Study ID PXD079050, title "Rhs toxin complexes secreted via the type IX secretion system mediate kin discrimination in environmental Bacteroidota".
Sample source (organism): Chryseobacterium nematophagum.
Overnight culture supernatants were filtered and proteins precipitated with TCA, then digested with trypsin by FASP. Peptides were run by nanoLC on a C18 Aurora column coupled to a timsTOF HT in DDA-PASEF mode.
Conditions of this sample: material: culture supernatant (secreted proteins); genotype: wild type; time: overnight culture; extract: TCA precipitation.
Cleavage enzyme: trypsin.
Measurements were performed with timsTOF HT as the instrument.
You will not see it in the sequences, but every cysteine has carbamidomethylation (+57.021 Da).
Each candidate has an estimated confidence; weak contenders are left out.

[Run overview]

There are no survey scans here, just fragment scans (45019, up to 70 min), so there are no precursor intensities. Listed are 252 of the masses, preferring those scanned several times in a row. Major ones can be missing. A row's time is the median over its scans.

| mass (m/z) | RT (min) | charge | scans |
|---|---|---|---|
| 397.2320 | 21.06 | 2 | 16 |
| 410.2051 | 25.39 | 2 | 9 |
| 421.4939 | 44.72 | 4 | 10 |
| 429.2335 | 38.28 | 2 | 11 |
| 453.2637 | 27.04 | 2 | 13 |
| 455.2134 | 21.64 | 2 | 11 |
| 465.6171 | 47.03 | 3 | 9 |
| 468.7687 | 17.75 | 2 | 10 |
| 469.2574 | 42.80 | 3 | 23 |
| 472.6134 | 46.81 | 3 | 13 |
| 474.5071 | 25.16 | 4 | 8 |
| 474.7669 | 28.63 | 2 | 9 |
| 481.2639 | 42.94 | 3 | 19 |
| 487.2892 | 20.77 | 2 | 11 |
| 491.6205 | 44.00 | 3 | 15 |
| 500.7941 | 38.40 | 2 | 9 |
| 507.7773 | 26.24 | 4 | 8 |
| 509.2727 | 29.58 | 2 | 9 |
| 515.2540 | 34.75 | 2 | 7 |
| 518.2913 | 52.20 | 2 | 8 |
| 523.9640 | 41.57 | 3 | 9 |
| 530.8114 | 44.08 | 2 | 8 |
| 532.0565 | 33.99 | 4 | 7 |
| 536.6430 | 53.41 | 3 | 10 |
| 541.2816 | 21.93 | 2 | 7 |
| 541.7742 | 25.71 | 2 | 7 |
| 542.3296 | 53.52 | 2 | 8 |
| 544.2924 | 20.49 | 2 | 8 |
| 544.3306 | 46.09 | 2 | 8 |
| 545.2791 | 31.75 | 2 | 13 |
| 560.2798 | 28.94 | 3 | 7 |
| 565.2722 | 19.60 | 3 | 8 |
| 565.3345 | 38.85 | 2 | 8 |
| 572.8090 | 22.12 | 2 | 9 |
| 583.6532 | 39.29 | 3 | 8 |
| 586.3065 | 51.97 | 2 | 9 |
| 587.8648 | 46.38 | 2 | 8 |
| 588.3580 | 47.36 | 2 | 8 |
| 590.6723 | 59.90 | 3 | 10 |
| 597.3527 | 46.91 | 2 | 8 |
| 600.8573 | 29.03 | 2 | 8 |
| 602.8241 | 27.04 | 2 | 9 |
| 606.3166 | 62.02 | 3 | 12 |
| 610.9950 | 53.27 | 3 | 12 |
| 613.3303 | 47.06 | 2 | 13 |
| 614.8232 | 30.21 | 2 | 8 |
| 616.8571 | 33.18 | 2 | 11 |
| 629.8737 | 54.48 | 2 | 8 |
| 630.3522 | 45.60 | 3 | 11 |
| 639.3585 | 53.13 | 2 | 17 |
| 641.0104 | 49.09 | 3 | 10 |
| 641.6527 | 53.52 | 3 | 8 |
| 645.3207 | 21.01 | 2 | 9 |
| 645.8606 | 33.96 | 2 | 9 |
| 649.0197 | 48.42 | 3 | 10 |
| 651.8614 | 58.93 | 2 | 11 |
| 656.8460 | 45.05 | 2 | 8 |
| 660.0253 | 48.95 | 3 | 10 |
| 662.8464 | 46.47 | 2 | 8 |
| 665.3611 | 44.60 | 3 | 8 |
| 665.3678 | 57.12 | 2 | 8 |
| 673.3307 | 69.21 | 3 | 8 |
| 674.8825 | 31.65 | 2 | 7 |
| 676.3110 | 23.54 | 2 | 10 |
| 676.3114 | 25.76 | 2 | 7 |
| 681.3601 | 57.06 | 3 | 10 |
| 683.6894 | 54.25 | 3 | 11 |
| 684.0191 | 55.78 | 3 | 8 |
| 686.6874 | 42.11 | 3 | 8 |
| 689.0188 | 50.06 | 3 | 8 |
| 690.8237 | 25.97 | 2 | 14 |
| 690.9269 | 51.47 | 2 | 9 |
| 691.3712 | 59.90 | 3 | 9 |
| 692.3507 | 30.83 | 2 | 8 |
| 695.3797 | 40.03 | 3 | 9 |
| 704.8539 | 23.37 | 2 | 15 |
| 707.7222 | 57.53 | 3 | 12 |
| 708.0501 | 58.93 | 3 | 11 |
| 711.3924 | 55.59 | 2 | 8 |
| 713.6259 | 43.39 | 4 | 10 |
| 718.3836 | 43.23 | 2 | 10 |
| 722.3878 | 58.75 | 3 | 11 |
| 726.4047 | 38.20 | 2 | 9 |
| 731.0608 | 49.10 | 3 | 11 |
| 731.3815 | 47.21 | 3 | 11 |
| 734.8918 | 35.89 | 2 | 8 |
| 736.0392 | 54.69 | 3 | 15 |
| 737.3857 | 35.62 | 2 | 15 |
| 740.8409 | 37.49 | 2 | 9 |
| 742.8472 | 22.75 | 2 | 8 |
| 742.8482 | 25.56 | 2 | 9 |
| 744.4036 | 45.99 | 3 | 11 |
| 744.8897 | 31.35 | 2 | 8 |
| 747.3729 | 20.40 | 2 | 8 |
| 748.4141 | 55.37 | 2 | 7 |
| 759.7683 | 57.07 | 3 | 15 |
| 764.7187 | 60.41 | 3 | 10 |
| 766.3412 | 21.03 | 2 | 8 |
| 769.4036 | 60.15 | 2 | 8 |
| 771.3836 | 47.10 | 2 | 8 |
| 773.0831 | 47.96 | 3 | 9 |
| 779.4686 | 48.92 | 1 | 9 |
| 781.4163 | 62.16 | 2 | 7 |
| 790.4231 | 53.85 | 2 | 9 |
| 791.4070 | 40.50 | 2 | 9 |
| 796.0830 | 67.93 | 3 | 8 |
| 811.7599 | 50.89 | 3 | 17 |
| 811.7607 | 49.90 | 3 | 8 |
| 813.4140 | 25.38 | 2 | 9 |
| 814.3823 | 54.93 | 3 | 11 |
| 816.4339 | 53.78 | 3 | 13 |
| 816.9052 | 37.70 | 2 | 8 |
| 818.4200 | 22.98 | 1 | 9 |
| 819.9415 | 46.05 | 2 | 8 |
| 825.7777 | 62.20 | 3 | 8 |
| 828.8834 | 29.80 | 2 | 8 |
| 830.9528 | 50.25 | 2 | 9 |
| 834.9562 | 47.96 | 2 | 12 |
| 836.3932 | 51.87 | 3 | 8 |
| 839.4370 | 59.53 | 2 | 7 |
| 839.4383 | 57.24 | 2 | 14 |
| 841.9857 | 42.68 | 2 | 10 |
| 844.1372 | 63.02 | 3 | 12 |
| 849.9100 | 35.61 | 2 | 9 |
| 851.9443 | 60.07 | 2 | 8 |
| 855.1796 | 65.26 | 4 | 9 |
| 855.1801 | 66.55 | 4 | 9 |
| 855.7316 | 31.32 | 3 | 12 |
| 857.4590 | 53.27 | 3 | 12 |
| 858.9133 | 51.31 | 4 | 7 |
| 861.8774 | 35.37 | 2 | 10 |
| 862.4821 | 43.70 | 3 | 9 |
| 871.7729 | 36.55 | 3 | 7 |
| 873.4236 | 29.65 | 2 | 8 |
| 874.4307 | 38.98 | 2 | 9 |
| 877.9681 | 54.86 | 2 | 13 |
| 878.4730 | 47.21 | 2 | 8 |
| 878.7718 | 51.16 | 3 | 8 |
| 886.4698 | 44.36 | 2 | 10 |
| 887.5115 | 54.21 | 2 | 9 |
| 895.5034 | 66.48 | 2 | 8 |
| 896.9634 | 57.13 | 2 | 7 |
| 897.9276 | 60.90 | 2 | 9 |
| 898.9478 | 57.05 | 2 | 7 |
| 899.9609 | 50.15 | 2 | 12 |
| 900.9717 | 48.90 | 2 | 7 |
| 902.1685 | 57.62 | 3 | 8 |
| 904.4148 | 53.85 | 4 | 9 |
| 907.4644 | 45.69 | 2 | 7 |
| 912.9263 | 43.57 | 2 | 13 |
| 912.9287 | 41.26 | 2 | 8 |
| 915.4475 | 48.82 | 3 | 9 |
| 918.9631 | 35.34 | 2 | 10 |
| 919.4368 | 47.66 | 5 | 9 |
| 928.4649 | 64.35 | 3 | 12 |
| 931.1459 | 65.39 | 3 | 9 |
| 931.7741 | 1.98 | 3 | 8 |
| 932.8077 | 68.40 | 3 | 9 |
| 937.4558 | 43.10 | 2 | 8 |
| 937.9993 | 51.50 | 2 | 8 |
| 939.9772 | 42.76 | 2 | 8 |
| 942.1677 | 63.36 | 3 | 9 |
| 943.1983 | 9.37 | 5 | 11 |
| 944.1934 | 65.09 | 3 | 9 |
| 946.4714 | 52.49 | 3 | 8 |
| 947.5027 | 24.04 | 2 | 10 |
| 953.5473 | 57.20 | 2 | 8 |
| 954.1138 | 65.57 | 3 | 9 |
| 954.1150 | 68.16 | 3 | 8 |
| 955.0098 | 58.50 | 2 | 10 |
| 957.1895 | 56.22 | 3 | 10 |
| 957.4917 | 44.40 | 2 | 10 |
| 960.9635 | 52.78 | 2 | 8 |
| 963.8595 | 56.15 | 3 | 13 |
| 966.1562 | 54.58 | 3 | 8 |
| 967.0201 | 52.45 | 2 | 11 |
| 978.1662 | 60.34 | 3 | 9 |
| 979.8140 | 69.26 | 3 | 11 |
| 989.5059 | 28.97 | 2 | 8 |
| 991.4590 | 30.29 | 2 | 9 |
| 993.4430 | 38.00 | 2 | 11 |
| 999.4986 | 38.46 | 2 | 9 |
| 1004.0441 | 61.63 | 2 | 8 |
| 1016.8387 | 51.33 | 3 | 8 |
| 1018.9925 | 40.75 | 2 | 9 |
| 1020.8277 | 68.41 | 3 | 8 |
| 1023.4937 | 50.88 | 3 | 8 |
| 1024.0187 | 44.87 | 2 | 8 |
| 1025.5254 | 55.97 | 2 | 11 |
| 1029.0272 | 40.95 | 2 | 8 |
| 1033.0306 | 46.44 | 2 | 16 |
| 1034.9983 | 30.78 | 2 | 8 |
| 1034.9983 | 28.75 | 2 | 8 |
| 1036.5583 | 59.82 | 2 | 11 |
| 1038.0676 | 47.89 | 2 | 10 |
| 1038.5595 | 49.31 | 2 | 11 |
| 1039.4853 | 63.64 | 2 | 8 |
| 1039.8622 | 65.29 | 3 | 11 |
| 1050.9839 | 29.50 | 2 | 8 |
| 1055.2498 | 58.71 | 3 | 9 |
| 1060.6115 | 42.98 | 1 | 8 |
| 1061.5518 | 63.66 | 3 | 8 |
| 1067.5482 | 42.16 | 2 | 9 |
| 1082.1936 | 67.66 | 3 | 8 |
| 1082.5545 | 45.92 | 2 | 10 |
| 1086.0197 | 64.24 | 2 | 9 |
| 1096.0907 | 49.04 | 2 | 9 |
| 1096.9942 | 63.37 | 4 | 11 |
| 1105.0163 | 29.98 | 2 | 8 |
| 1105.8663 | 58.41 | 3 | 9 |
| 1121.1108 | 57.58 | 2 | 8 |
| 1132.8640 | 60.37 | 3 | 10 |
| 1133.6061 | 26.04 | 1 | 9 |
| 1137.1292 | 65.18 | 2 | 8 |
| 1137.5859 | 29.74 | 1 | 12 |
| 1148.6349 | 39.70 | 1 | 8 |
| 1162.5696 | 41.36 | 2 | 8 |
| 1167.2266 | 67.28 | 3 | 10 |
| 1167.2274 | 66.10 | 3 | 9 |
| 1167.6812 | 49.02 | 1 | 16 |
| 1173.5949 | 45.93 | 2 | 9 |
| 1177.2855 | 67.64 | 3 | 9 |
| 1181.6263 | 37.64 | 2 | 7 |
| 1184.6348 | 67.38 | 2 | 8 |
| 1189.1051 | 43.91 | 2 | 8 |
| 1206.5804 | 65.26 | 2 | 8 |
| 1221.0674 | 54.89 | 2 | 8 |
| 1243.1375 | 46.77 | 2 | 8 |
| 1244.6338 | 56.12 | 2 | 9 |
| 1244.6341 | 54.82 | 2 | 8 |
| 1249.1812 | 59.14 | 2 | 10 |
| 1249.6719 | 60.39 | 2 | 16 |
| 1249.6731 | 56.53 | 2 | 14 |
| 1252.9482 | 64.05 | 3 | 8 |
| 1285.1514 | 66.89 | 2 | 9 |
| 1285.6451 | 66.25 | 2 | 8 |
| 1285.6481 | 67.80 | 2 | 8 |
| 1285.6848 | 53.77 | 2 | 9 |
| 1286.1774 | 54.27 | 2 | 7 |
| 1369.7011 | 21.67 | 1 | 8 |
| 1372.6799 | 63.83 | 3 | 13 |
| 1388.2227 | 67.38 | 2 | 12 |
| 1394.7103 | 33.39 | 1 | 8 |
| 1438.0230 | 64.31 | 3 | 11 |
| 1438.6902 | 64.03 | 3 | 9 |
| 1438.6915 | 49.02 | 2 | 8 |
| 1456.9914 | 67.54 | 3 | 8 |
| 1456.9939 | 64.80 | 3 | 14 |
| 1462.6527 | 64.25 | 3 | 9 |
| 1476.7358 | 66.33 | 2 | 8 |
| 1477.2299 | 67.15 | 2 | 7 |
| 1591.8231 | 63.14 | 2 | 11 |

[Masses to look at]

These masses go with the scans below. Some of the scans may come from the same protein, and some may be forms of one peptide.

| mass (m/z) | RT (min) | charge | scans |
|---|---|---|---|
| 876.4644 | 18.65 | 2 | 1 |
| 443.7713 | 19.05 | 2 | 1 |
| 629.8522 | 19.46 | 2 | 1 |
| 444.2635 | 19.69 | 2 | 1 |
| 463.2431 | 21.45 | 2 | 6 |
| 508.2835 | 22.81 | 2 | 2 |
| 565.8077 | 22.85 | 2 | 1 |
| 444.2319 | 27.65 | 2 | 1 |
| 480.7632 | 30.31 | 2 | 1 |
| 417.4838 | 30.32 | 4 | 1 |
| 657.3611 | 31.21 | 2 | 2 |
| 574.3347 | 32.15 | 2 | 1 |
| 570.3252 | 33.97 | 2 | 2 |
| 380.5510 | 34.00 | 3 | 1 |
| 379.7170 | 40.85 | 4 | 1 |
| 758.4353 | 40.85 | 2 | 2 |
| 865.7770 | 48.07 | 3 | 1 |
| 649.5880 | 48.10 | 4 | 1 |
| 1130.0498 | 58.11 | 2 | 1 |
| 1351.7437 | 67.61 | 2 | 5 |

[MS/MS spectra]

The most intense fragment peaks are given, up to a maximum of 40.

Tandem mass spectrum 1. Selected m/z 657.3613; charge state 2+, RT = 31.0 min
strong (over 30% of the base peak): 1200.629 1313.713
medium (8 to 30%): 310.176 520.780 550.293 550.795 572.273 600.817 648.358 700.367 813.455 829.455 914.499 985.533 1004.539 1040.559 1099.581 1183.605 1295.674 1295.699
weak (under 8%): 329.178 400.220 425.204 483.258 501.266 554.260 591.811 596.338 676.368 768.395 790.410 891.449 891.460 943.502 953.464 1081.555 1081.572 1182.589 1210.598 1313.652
Fragment assignments:
310.176 → y2
329.178 → b3
400.220 → b4
425.204 → y3
483.258 → b5-H2O
501.266 → b5
550.293 → y9++
550.795 → y9++ iso1
554.260 → y4-H2O
572.273 → y4
591.811 → y10-H2O++
596.338 → b6-H2O
600.817 → y10++
648.358 → p-H2O++
700.367 → y5
813.455 → y6
914.499 → y7
985.533 → y8
1004.539 → b9
1081.572 → y9-H2O
1099.581 → y9
1183.605 → y10-NH3
1200.629 → y10
1313.713 → p
Call: ITNATLKFDYK (0.99)
Protein: T9SS C-terminal target domain-containing protein (D1632_03715, A0A3M7LG42)

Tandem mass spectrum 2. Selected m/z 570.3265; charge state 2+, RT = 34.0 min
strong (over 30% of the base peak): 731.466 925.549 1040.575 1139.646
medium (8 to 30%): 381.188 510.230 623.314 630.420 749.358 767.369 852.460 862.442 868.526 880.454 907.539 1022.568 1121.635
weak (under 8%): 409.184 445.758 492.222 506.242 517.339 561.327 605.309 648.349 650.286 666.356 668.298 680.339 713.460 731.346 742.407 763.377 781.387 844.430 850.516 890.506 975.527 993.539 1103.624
Fragment assignments:
381.188 → a4
409.184 → b4
492.222 → b5-H2O
510.230 → b5
517.339 → y5
605.309 → b6-H2O
623.314 → b6
630.420 → y6
680.339 → b7
713.460 → y7-H2O
731.466 → y7
749.358 → b8-H2O
767.369 → b8
850.516 → y8-H2O
852.460 → a9
862.442 → b9-H2O
868.526 → y8
880.454 → b9
907.539 → y9-H2O
925.549 → y9
975.527 → b10-H2O
993.539 → b10
1022.568 → y10-H2O
1040.575 → y10
1139.646 → p
Call: VDGHTLGSLLK (0.99)
Protein: T9SS C-terminal target domain-containing protein (D1632_03715, A0A3M7LG42)

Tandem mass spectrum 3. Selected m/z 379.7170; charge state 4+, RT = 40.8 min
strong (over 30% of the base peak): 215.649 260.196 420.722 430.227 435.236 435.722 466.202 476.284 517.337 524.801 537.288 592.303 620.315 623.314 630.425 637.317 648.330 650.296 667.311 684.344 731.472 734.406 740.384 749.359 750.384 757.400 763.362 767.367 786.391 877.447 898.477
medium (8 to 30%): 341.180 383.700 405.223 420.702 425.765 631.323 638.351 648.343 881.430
Against scan 2, this peptide measures about 376.20 Da heavier. The peaks in common include that scan's y5, y6 and y7.
Fragment assignments:
260.196 → y2
425.765 → y8-H2O++
476.284 → b4
517.337 → y5
620.315 → b12-NH3++
630.425 → y6
648.330 → b6
731.472 → y7
Call: TFKVDGHTLGSLLK (0.90)
Protein: T9SS C-terminal target domain-containing protein (D1632_03715, A0A3M7LG42)

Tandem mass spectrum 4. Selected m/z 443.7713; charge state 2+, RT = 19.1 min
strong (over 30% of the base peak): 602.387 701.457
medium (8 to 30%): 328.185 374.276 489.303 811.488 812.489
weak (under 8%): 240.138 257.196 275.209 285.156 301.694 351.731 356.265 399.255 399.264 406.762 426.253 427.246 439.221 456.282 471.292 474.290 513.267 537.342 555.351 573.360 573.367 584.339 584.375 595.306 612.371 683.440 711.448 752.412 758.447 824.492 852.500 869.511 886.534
Fragment assignments:
257.196 → y2-H2O
275.209 → y2
285.156 → b3
301.694 → y5++
328.185 → int. VLD
356.265 → y3-H2O
374.276 → y3
456.282 → int. LDVK
471.292 → y4-H2O
489.303 → y4
513.267 → b5
584.375 → y5-H2O
595.306 → b6-NH3
602.387 → y5
683.440 → y6-H2O
701.457 → y6
812.489 → y7-NH3
886.534 → p
Call: GQVLDVKK (0.99)
Protein: T9SS C-terminal target domain-containing protein (D1632_03715, A0A3M7LG42)

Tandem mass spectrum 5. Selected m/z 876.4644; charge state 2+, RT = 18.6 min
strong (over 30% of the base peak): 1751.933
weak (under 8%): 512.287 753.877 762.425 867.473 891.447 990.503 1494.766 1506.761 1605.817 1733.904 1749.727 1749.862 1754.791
Fragment assignments: nothing assigned
Call: unknown

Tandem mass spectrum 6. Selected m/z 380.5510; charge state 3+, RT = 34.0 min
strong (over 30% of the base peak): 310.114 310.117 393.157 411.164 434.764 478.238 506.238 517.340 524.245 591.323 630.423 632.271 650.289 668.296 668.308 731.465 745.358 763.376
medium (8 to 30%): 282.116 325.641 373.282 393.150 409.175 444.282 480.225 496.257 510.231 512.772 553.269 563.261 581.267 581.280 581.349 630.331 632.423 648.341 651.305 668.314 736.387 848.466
Same neutral mass as scan 2, at another charge and at about the same time. Recurring here: scan 2's b4, b5, y5, y6 and y7.
Fragment assignments:
310.114 → int. DGH
373.282 → y3
409.175 → b4
411.164 → int. DGHT
434.764 → y8++
510.231 → b5
517.340 → y5
630.423 → y6
731.465 → y7
Call: VDGHTLGSLLK (0.99)
Protein: T9SS C-terminal target domain-containing protein (D1632_03715, A0A3M7LG42)

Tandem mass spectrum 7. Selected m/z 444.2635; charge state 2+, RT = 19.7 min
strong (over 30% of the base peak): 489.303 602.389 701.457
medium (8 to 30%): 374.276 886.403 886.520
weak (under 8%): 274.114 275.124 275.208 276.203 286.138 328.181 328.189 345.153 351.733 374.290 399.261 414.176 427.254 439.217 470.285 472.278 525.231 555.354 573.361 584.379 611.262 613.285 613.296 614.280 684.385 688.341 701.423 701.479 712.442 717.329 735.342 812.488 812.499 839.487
Relative to scan 4, the neutral mass is about 0.98 Da heavier. Recurring here: scan 4's y2, y3, y4, y5 and y6. Moved by the same mass: scan 4's b3 to 286.138.
Fragment assignments:
275.208 → y2
286.138 → b3
328.189 → int. VLD
374.276 → y3
427.254 → int. VLDV
472.278 → y4-NH3
489.303 → y4
584.379 → y5-H2O
602.389 → y5
701.457 → y6
812.488 → y7-H2O
Call: GQ[Deamidated]VLDVKK (0.95)
Protein: T9SS C-terminal target domain-containing protein (D1632_03715, A0A3M7LG42)

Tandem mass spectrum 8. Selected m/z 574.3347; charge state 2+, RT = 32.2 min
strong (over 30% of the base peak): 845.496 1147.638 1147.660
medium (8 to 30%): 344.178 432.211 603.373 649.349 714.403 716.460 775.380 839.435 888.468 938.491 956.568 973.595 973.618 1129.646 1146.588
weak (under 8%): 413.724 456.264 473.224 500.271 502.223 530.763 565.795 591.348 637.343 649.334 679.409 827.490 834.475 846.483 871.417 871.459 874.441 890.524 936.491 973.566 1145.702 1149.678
Fragment assignments:
432.211 → b4
473.224 → int. ELTE
603.373 → y5
716.460 → y6
775.380 → b7
827.490 → y7-H2O
845.496 → y7
888.468 → b8
956.568 → y8-NH3
973.595 → y8
1147.660 → p
Call: SSKELTELLK (0.99)
Protein: SRPBCC family protein (D1631_08195, A0A3M7TEG5)

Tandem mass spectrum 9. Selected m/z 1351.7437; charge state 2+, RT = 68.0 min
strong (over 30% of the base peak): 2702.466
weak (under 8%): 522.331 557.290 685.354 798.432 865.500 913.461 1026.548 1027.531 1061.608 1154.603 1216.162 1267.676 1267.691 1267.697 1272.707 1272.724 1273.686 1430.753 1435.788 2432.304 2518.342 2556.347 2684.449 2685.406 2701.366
Fragment assignments:
522.331 → y4
557.290 → b6
685.354 → b7
798.432 → b8
865.500 → y7
913.461 → b9
1026.548 → b10
1061.608 → y9
1154.603 → b11
1216.162 → y21++
1267.691 → b12
1272.724 → y11
1430.753 → b13
1435.788 → y12
2518.342 → y22
2556.347 → b23
2702.466 → p
Call: LASPSTQLDIQIYPNPVTEILYVK (0.99)
Protein: T9SS C-terminal target domain-containing protein (D1632_03715, A0A3M7LG42)

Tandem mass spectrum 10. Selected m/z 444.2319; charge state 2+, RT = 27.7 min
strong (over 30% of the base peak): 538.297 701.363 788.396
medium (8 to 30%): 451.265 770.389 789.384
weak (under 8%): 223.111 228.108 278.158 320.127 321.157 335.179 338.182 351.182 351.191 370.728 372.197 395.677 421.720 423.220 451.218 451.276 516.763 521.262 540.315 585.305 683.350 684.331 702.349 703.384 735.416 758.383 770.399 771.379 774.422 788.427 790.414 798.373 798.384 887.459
Fragment assignments:
321.157 → y2-NH3
338.182 → y2
351.182 → y5++
451.218 → int. SYSI
451.265 → y3
521.262 → y4-NH3
538.297 → y4
683.350 → y5-H2O
684.331 → y5-NH3
701.363 → y5
770.389 → y6-H2O
771.379 → y6-NH3
788.396 → y6
887.459 → p
Call: VSYSIYR (0.99)
Protein: T9SS C-terminal target domain-containing protein (D1632_03715, A0A3M7LG42)

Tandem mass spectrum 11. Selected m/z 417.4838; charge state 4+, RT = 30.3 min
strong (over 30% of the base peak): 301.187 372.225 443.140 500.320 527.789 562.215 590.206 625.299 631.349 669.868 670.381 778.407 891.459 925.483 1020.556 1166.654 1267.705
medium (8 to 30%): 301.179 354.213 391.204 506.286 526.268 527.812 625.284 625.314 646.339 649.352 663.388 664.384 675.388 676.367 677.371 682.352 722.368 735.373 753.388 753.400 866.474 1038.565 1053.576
Against scan 1, this peptide measures about 353.20 Da heavier. Shifted by that mass: scan 1's y2 to 663.388 (y6 here), y3 to 778.407 (y7 here), y4 to 925.483 (y8 here), y5 to 1053.576 (y9 here), y6 to 1166.654 (y10 here).
Fragment assignments:
301.187 → y3
354.213 → y4-H2O
372.225 → y4
500.320 → y5
663.388 → y6
669.868 → y12++
778.407 → y7
925.483 → y8
1053.576 → y9
1166.654 → y10
1267.705 → y11
Call: ITNATLKFDYKAPGK (0.99)
Protein: T9SS C-terminal target domain-containing protein (D1632_03715, A0A3M7LG42)

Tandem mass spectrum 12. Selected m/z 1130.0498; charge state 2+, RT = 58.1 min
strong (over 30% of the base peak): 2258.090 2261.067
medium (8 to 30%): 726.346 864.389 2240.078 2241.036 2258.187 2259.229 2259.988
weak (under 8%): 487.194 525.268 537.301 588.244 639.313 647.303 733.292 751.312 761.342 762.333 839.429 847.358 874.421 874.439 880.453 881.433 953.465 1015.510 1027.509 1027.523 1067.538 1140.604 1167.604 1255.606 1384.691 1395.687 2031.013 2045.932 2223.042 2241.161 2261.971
Fragment assignments:
487.194 → b4
525.268 → y5
588.244 → b5
639.313 → y6
726.346 → y7
733.292 → b6-H2O
751.312 → b6
839.429 → y8
847.358 → b7-NH3
864.389 → b7
953.465 → y9
1015.510 → y18++
1167.604 → y11
1395.687 → y13
Call: DNWATYINNTLNLSNYAGSK (0.99)
Protein: T9SS C-terminal target domain-containing protein (D1632_03715, A0A3M7LG42)
Further peaks fit a co-eluting peptide: FLAADENIQDIFNTQIYNK/2 at m/z 1129.06, with y4 537.301, b6 647.303, b8 874.439, y7 880.453, y8 1027.523, y9 1140.604

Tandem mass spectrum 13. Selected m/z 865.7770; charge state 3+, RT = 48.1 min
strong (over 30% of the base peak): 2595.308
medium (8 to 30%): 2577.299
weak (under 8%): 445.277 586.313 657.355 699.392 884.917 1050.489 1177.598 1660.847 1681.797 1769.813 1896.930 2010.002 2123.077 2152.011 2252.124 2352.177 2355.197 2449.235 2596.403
Fragment assignments:
445.277 → y4
586.313 → b5
657.355 → y6
699.392 → b6
884.917 → y15++
1050.489 → y9
1660.847 → b14
1681.797 → y14
1896.930 → y16
2010.002 → y17
2123.077 → y18
2252.124 → y19
2449.235 → b21
2595.308 → p
Call: ELTELLKSPENYKDFMPDGLQK (0.90)
Protein: SRPBCC family protein (D1631_08195, A0A3M7TEG5)

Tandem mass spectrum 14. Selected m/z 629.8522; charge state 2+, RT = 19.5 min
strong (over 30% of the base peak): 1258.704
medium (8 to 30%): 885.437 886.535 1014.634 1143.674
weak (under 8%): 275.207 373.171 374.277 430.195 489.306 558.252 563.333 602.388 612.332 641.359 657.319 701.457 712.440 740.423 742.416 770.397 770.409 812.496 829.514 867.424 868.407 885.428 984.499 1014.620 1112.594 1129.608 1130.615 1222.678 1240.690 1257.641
Compared with scan 4, the neutral mass is about 372.16 Da heavier. Shared peaks include that scan's y2, y3, y4, y5 and y6. Moved by the same mass: that scan's b3 to 657.319 (b6 here), b5 to 885.428 (b8 here).
Fragment assignments:
275.207 → y2
373.171 → b3
374.277 → y3
430.195 → b4
489.306 → y4
558.252 → b5
563.333 → y10-H2O++
602.388 → y5
657.319 → b6
701.457 → y6
770.409 → b7
812.496 → y7-NH3
829.514 → y7
867.424 → b8-H2O
868.407 → b8-NH3
885.428 → b8
886.535 → y8
984.499 → b9
1014.634 → y9
1112.594 → b10
1143.674 → y10
1258.704 → p
Call: DEKGQVLDVKK (0.99)
Protein: T9SS C-terminal target domain-containing protein (D1632_03715, A0A3M7LG42)

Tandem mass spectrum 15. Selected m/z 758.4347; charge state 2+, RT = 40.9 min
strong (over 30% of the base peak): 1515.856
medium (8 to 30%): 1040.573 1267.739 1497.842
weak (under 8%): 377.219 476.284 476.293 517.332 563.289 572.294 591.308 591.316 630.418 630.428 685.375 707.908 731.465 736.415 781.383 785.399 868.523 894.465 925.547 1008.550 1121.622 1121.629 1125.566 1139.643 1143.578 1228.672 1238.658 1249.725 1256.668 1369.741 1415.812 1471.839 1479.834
The same neutral mass as scan 3, in a different charge state and at about the same time. Recurring here: scan 3's b4, y5, y6 and y7.
Fragment assignments:
377.219 → b3
476.284 → b4
517.332 → y5
563.289 → b11-H2O++
572.294 → b11++
591.316 → b5
630.418 → y6
685.375 → b13++
707.908 → y13++
731.465 → y7
785.399 → b7
868.523 → y8
925.547 → y9
1040.573 → y10
1121.629 → y11-H2O
1125.566 → b11-H2O
1139.643 → y11
1143.578 → b11
1228.672 → a12
1238.658 → b12-H2O
1249.725 → y12-H2O
1256.668 → b12
1267.739 → y12
1369.741 → b13
1515.856 → p
Call: TFKVDGHTLGSLLK (0.99)
Protein: T9SS C-terminal target domain-containing protein (D1632_03715, A0A3M7LG42)

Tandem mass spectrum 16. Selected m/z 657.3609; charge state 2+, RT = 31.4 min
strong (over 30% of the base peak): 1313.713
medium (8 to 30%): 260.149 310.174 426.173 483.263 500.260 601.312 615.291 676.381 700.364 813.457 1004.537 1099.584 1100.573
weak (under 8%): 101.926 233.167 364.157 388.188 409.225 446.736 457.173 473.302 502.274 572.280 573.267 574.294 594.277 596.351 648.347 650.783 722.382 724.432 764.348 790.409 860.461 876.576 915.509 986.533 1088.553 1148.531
The same precursor as scan 1 and at about the same time. The peaks in common include scan 1's b9, y2, y4, y5, y6 and y9.
Fragment assignments:
310.174 → y2
483.263 → b5-H2O
572.280 → y4
596.351 → b6-H2O
648.347 → p-H2O++
700.364 → y5
724.432 → b7-H2O
813.457 → y6
986.533 → b9-H2O
1004.537 → b9
1099.584 → y9
1313.713 → p
Call: ITNATLKFDYK (0.99)
Protein: T9SS C-terminal target domain-containing protein (D1632_03715, A0A3M7LG42)

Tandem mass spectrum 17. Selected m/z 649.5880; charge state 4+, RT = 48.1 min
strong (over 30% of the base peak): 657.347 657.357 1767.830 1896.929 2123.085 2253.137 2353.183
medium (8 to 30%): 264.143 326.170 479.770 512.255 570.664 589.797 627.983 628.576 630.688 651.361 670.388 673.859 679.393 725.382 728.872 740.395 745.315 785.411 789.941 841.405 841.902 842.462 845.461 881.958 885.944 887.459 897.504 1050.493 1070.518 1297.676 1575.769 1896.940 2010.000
The same neutral mass as scan 13, in a different charge state and at about the same time. The peaks in common include scan 13's y6, y9, y16, y17 and y18.
Fragment assignments:
326.170 → b3-H2O
589.797 → y10++
657.357 → y6
841.405 → y14++
841.902 → y14++ iso1
1050.493 → y9
1896.929 → y16
2010.000 → y17
2123.085 → y18
2353.183 → y20
Call: ELTELLKSPENYKDFMPDGLQK (0.90)
Protein: SRPBCC family protein (D1631_08195, A0A3M7TEG5)

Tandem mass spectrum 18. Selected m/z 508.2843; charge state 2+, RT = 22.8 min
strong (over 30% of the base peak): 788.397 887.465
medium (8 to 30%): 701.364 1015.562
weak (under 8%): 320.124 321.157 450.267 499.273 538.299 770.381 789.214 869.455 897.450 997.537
Relative to scan 10, the neutral mass is about 128.10 Da heavier. Shared peaks include that scan's y4, y5 and y6.
Fragment assignments:
321.157 → y2-NH3
499.273 → p-H2O++
538.299 → y4
701.364 → y5
770.381 → y6-H2O
788.397 → y6
869.455 → y7-H2O
887.465 → y7
1015.562 → p
Call: KVSYSIYR (0.99)
Protein: T9SS C-terminal target domain-containing protein (D1632_03715, A0A3M7LG42)

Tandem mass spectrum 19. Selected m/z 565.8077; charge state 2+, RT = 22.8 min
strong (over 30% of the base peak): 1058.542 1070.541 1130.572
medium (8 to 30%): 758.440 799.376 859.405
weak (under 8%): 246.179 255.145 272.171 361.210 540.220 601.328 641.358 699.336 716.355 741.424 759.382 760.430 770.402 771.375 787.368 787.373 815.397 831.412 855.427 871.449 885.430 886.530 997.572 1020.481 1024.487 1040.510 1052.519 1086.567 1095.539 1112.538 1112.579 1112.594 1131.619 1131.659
Relative to scan 14, this peptide measures about 128.09 Da lighter. Shared peaks include scan 14's b7 and b8. Shifted by that mass: that scan's y4 to 361.210 (y3 here), y8 to 758.440 (y7 here), y9 to 886.530 (y8 here).
Fragment assignments:
246.179 → y2
361.210 → y3
741.424 → y7-NH3
758.440 → y7
770.402 → b7
885.430 → b8
886.530 → y8
997.572 → y9-H2O
Call: DEKGQVLDVK (0.90)
Protein: T9SS C-terminal target domain-containing protein (D1632_03715, A0A3M7LG42)

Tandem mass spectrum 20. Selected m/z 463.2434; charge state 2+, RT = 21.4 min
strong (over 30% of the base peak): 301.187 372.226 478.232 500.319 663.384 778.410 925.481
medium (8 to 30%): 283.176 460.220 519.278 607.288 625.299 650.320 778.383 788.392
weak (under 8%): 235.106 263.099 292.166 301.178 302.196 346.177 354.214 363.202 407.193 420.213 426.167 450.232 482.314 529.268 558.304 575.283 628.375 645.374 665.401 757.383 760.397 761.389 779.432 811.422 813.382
Against scan 11, the neutral mass is about 741.43 Da lighter. Shared peaks include that scan's y3, y4, y5, y6 and y7.
Fragment assignments:
235.106 → a2
283.176 → y3-H2O
292.166 → int. YK
301.187 → y3
354.214 → y4-H2O
363.202 → int. YKA
372.226 → y4
407.193 → int. DYK
426.167 → b3
478.232 → int. DYKA
500.319 → y5
607.288 → b5-H2O
625.299 → b5
663.384 → y6
760.397 → y7-H2O
761.389 → y7-NH3
778.410 → y7
925.481 → p
Call: FDYKAPGK (0.99)
Protein: T9SS C-terminal target domain-containing protein (D1632_03715, A0A3M7LG42)

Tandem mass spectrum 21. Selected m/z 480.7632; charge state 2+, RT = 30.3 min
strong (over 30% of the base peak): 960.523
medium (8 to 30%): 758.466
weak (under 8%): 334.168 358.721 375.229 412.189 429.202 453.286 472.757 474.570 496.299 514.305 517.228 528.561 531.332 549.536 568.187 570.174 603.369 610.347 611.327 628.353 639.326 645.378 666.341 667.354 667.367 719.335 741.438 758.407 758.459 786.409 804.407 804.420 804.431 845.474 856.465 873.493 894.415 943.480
Fragment assignments:
375.229 → y3
412.189 → b4-H2O
514.305 → y4-NH3
531.332 → y4
628.353 → y5-NH3
645.378 → y5
667.354 → b6-H2O
741.438 → y6-NH3
758.459 → y6
960.523 → p
Call: DSINRVEK (0.90)
Protein: Lipoprotein (D1631_14865, A0A3M7TJC6)

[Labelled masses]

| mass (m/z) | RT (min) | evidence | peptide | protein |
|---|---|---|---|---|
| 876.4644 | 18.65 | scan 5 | no label | - |
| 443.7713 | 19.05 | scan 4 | GQVLDVKK | T9SS C-terminal target domain-containing protein (A0A3M7LG42) |
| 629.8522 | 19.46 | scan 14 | DEKGQVLDVKK | T9SS C-terminal target domain-containing protein (A0A3M7LG42) |
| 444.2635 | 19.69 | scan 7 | GQ[Deamidated]VLDVKK | T9SS C-terminal target domain-containing protein (A0A3M7LG42) |
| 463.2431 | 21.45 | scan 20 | FDYKAPGK | T9SS C-terminal target domain-containing protein (A0A3M7LG42) |
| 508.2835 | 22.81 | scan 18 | KVSYSIYR | T9SS C-terminal target domain-containing protein (A0A3M7LG42) |
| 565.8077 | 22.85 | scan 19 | DEKGQVLDVK | T9SS C-terminal target domain-containing protein (A0A3M7LG42) |
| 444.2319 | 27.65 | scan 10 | VSYSIYR | T9SS C-terminal target domain-containing protein (A0A3M7LG42) |
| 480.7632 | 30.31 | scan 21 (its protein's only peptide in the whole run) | DSINRVEK | Lipoprotein (A0A3M7TJC6) (rests on one peptide) |
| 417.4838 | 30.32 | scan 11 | ITNATLKFDYKAPGK | T9SS C-terminal target domain-containing protein (A0A3M7LG42) |
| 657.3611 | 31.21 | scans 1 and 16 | ITNATLKFDYK | T9SS C-terminal target domain-containing protein (A0A3M7LG42) |
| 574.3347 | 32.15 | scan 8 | SSKELTELLK | SRPBCC family protein (A0A3M7TEG5) |
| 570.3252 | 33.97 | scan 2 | VDGHTLGSLLK | T9SS C-terminal target domain-containing protein (A0A3M7LG42) |
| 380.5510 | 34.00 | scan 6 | VDGHTLGSLLK | T9SS C-terminal target domain-containing protein (A0A3M7LG42) |
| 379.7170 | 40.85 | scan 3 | TFKVDGHTLGSLLK | T9SS C-terminal target domain-containing protein (A0A3M7LG42) |
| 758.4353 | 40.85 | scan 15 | TFKVDGHTLGSLLK | T9SS C-terminal target domain-containing protein (A0A3M7LG42) |
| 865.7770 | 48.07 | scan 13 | ELTELLKSPENYKDFMPDGLQK | SRPBCC family protein (A0A3M7TEG5) |
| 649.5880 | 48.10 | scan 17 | ELTELLKSPENYKDFMPDGLQK | SRPBCC family protein (A0A3M7TEG5) |
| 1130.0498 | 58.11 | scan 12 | DNWATYINNTLNLSNYAGSK | T9SS C-terminal target domain-containing protein (A0A3M7LG42) |
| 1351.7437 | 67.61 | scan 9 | LASPSTQLDIQIYPNPVTEILYVK | T9SS C-terminal target domain-containing protein (A0A3M7LG42) |

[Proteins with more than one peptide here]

- Scans 1, 2, 3, 4, 6, 7, 9, 10, 11, 12, 14, 15, 16, 18, 19 and 20: 12 peptides of T9SS C-terminal target domain-containing protein (D1632_03715, A0A3M7LG42). These scans cover residues 99-127, 163-182, 216-239, 244-251 and 287-297 of its 301 residues.
- Scans 8, 13 and 17: 2 peptides of SRPBCC family protein (D1631_08195, A0A3M7TEG5). These scans cover residues 13-37 of its 129 residues.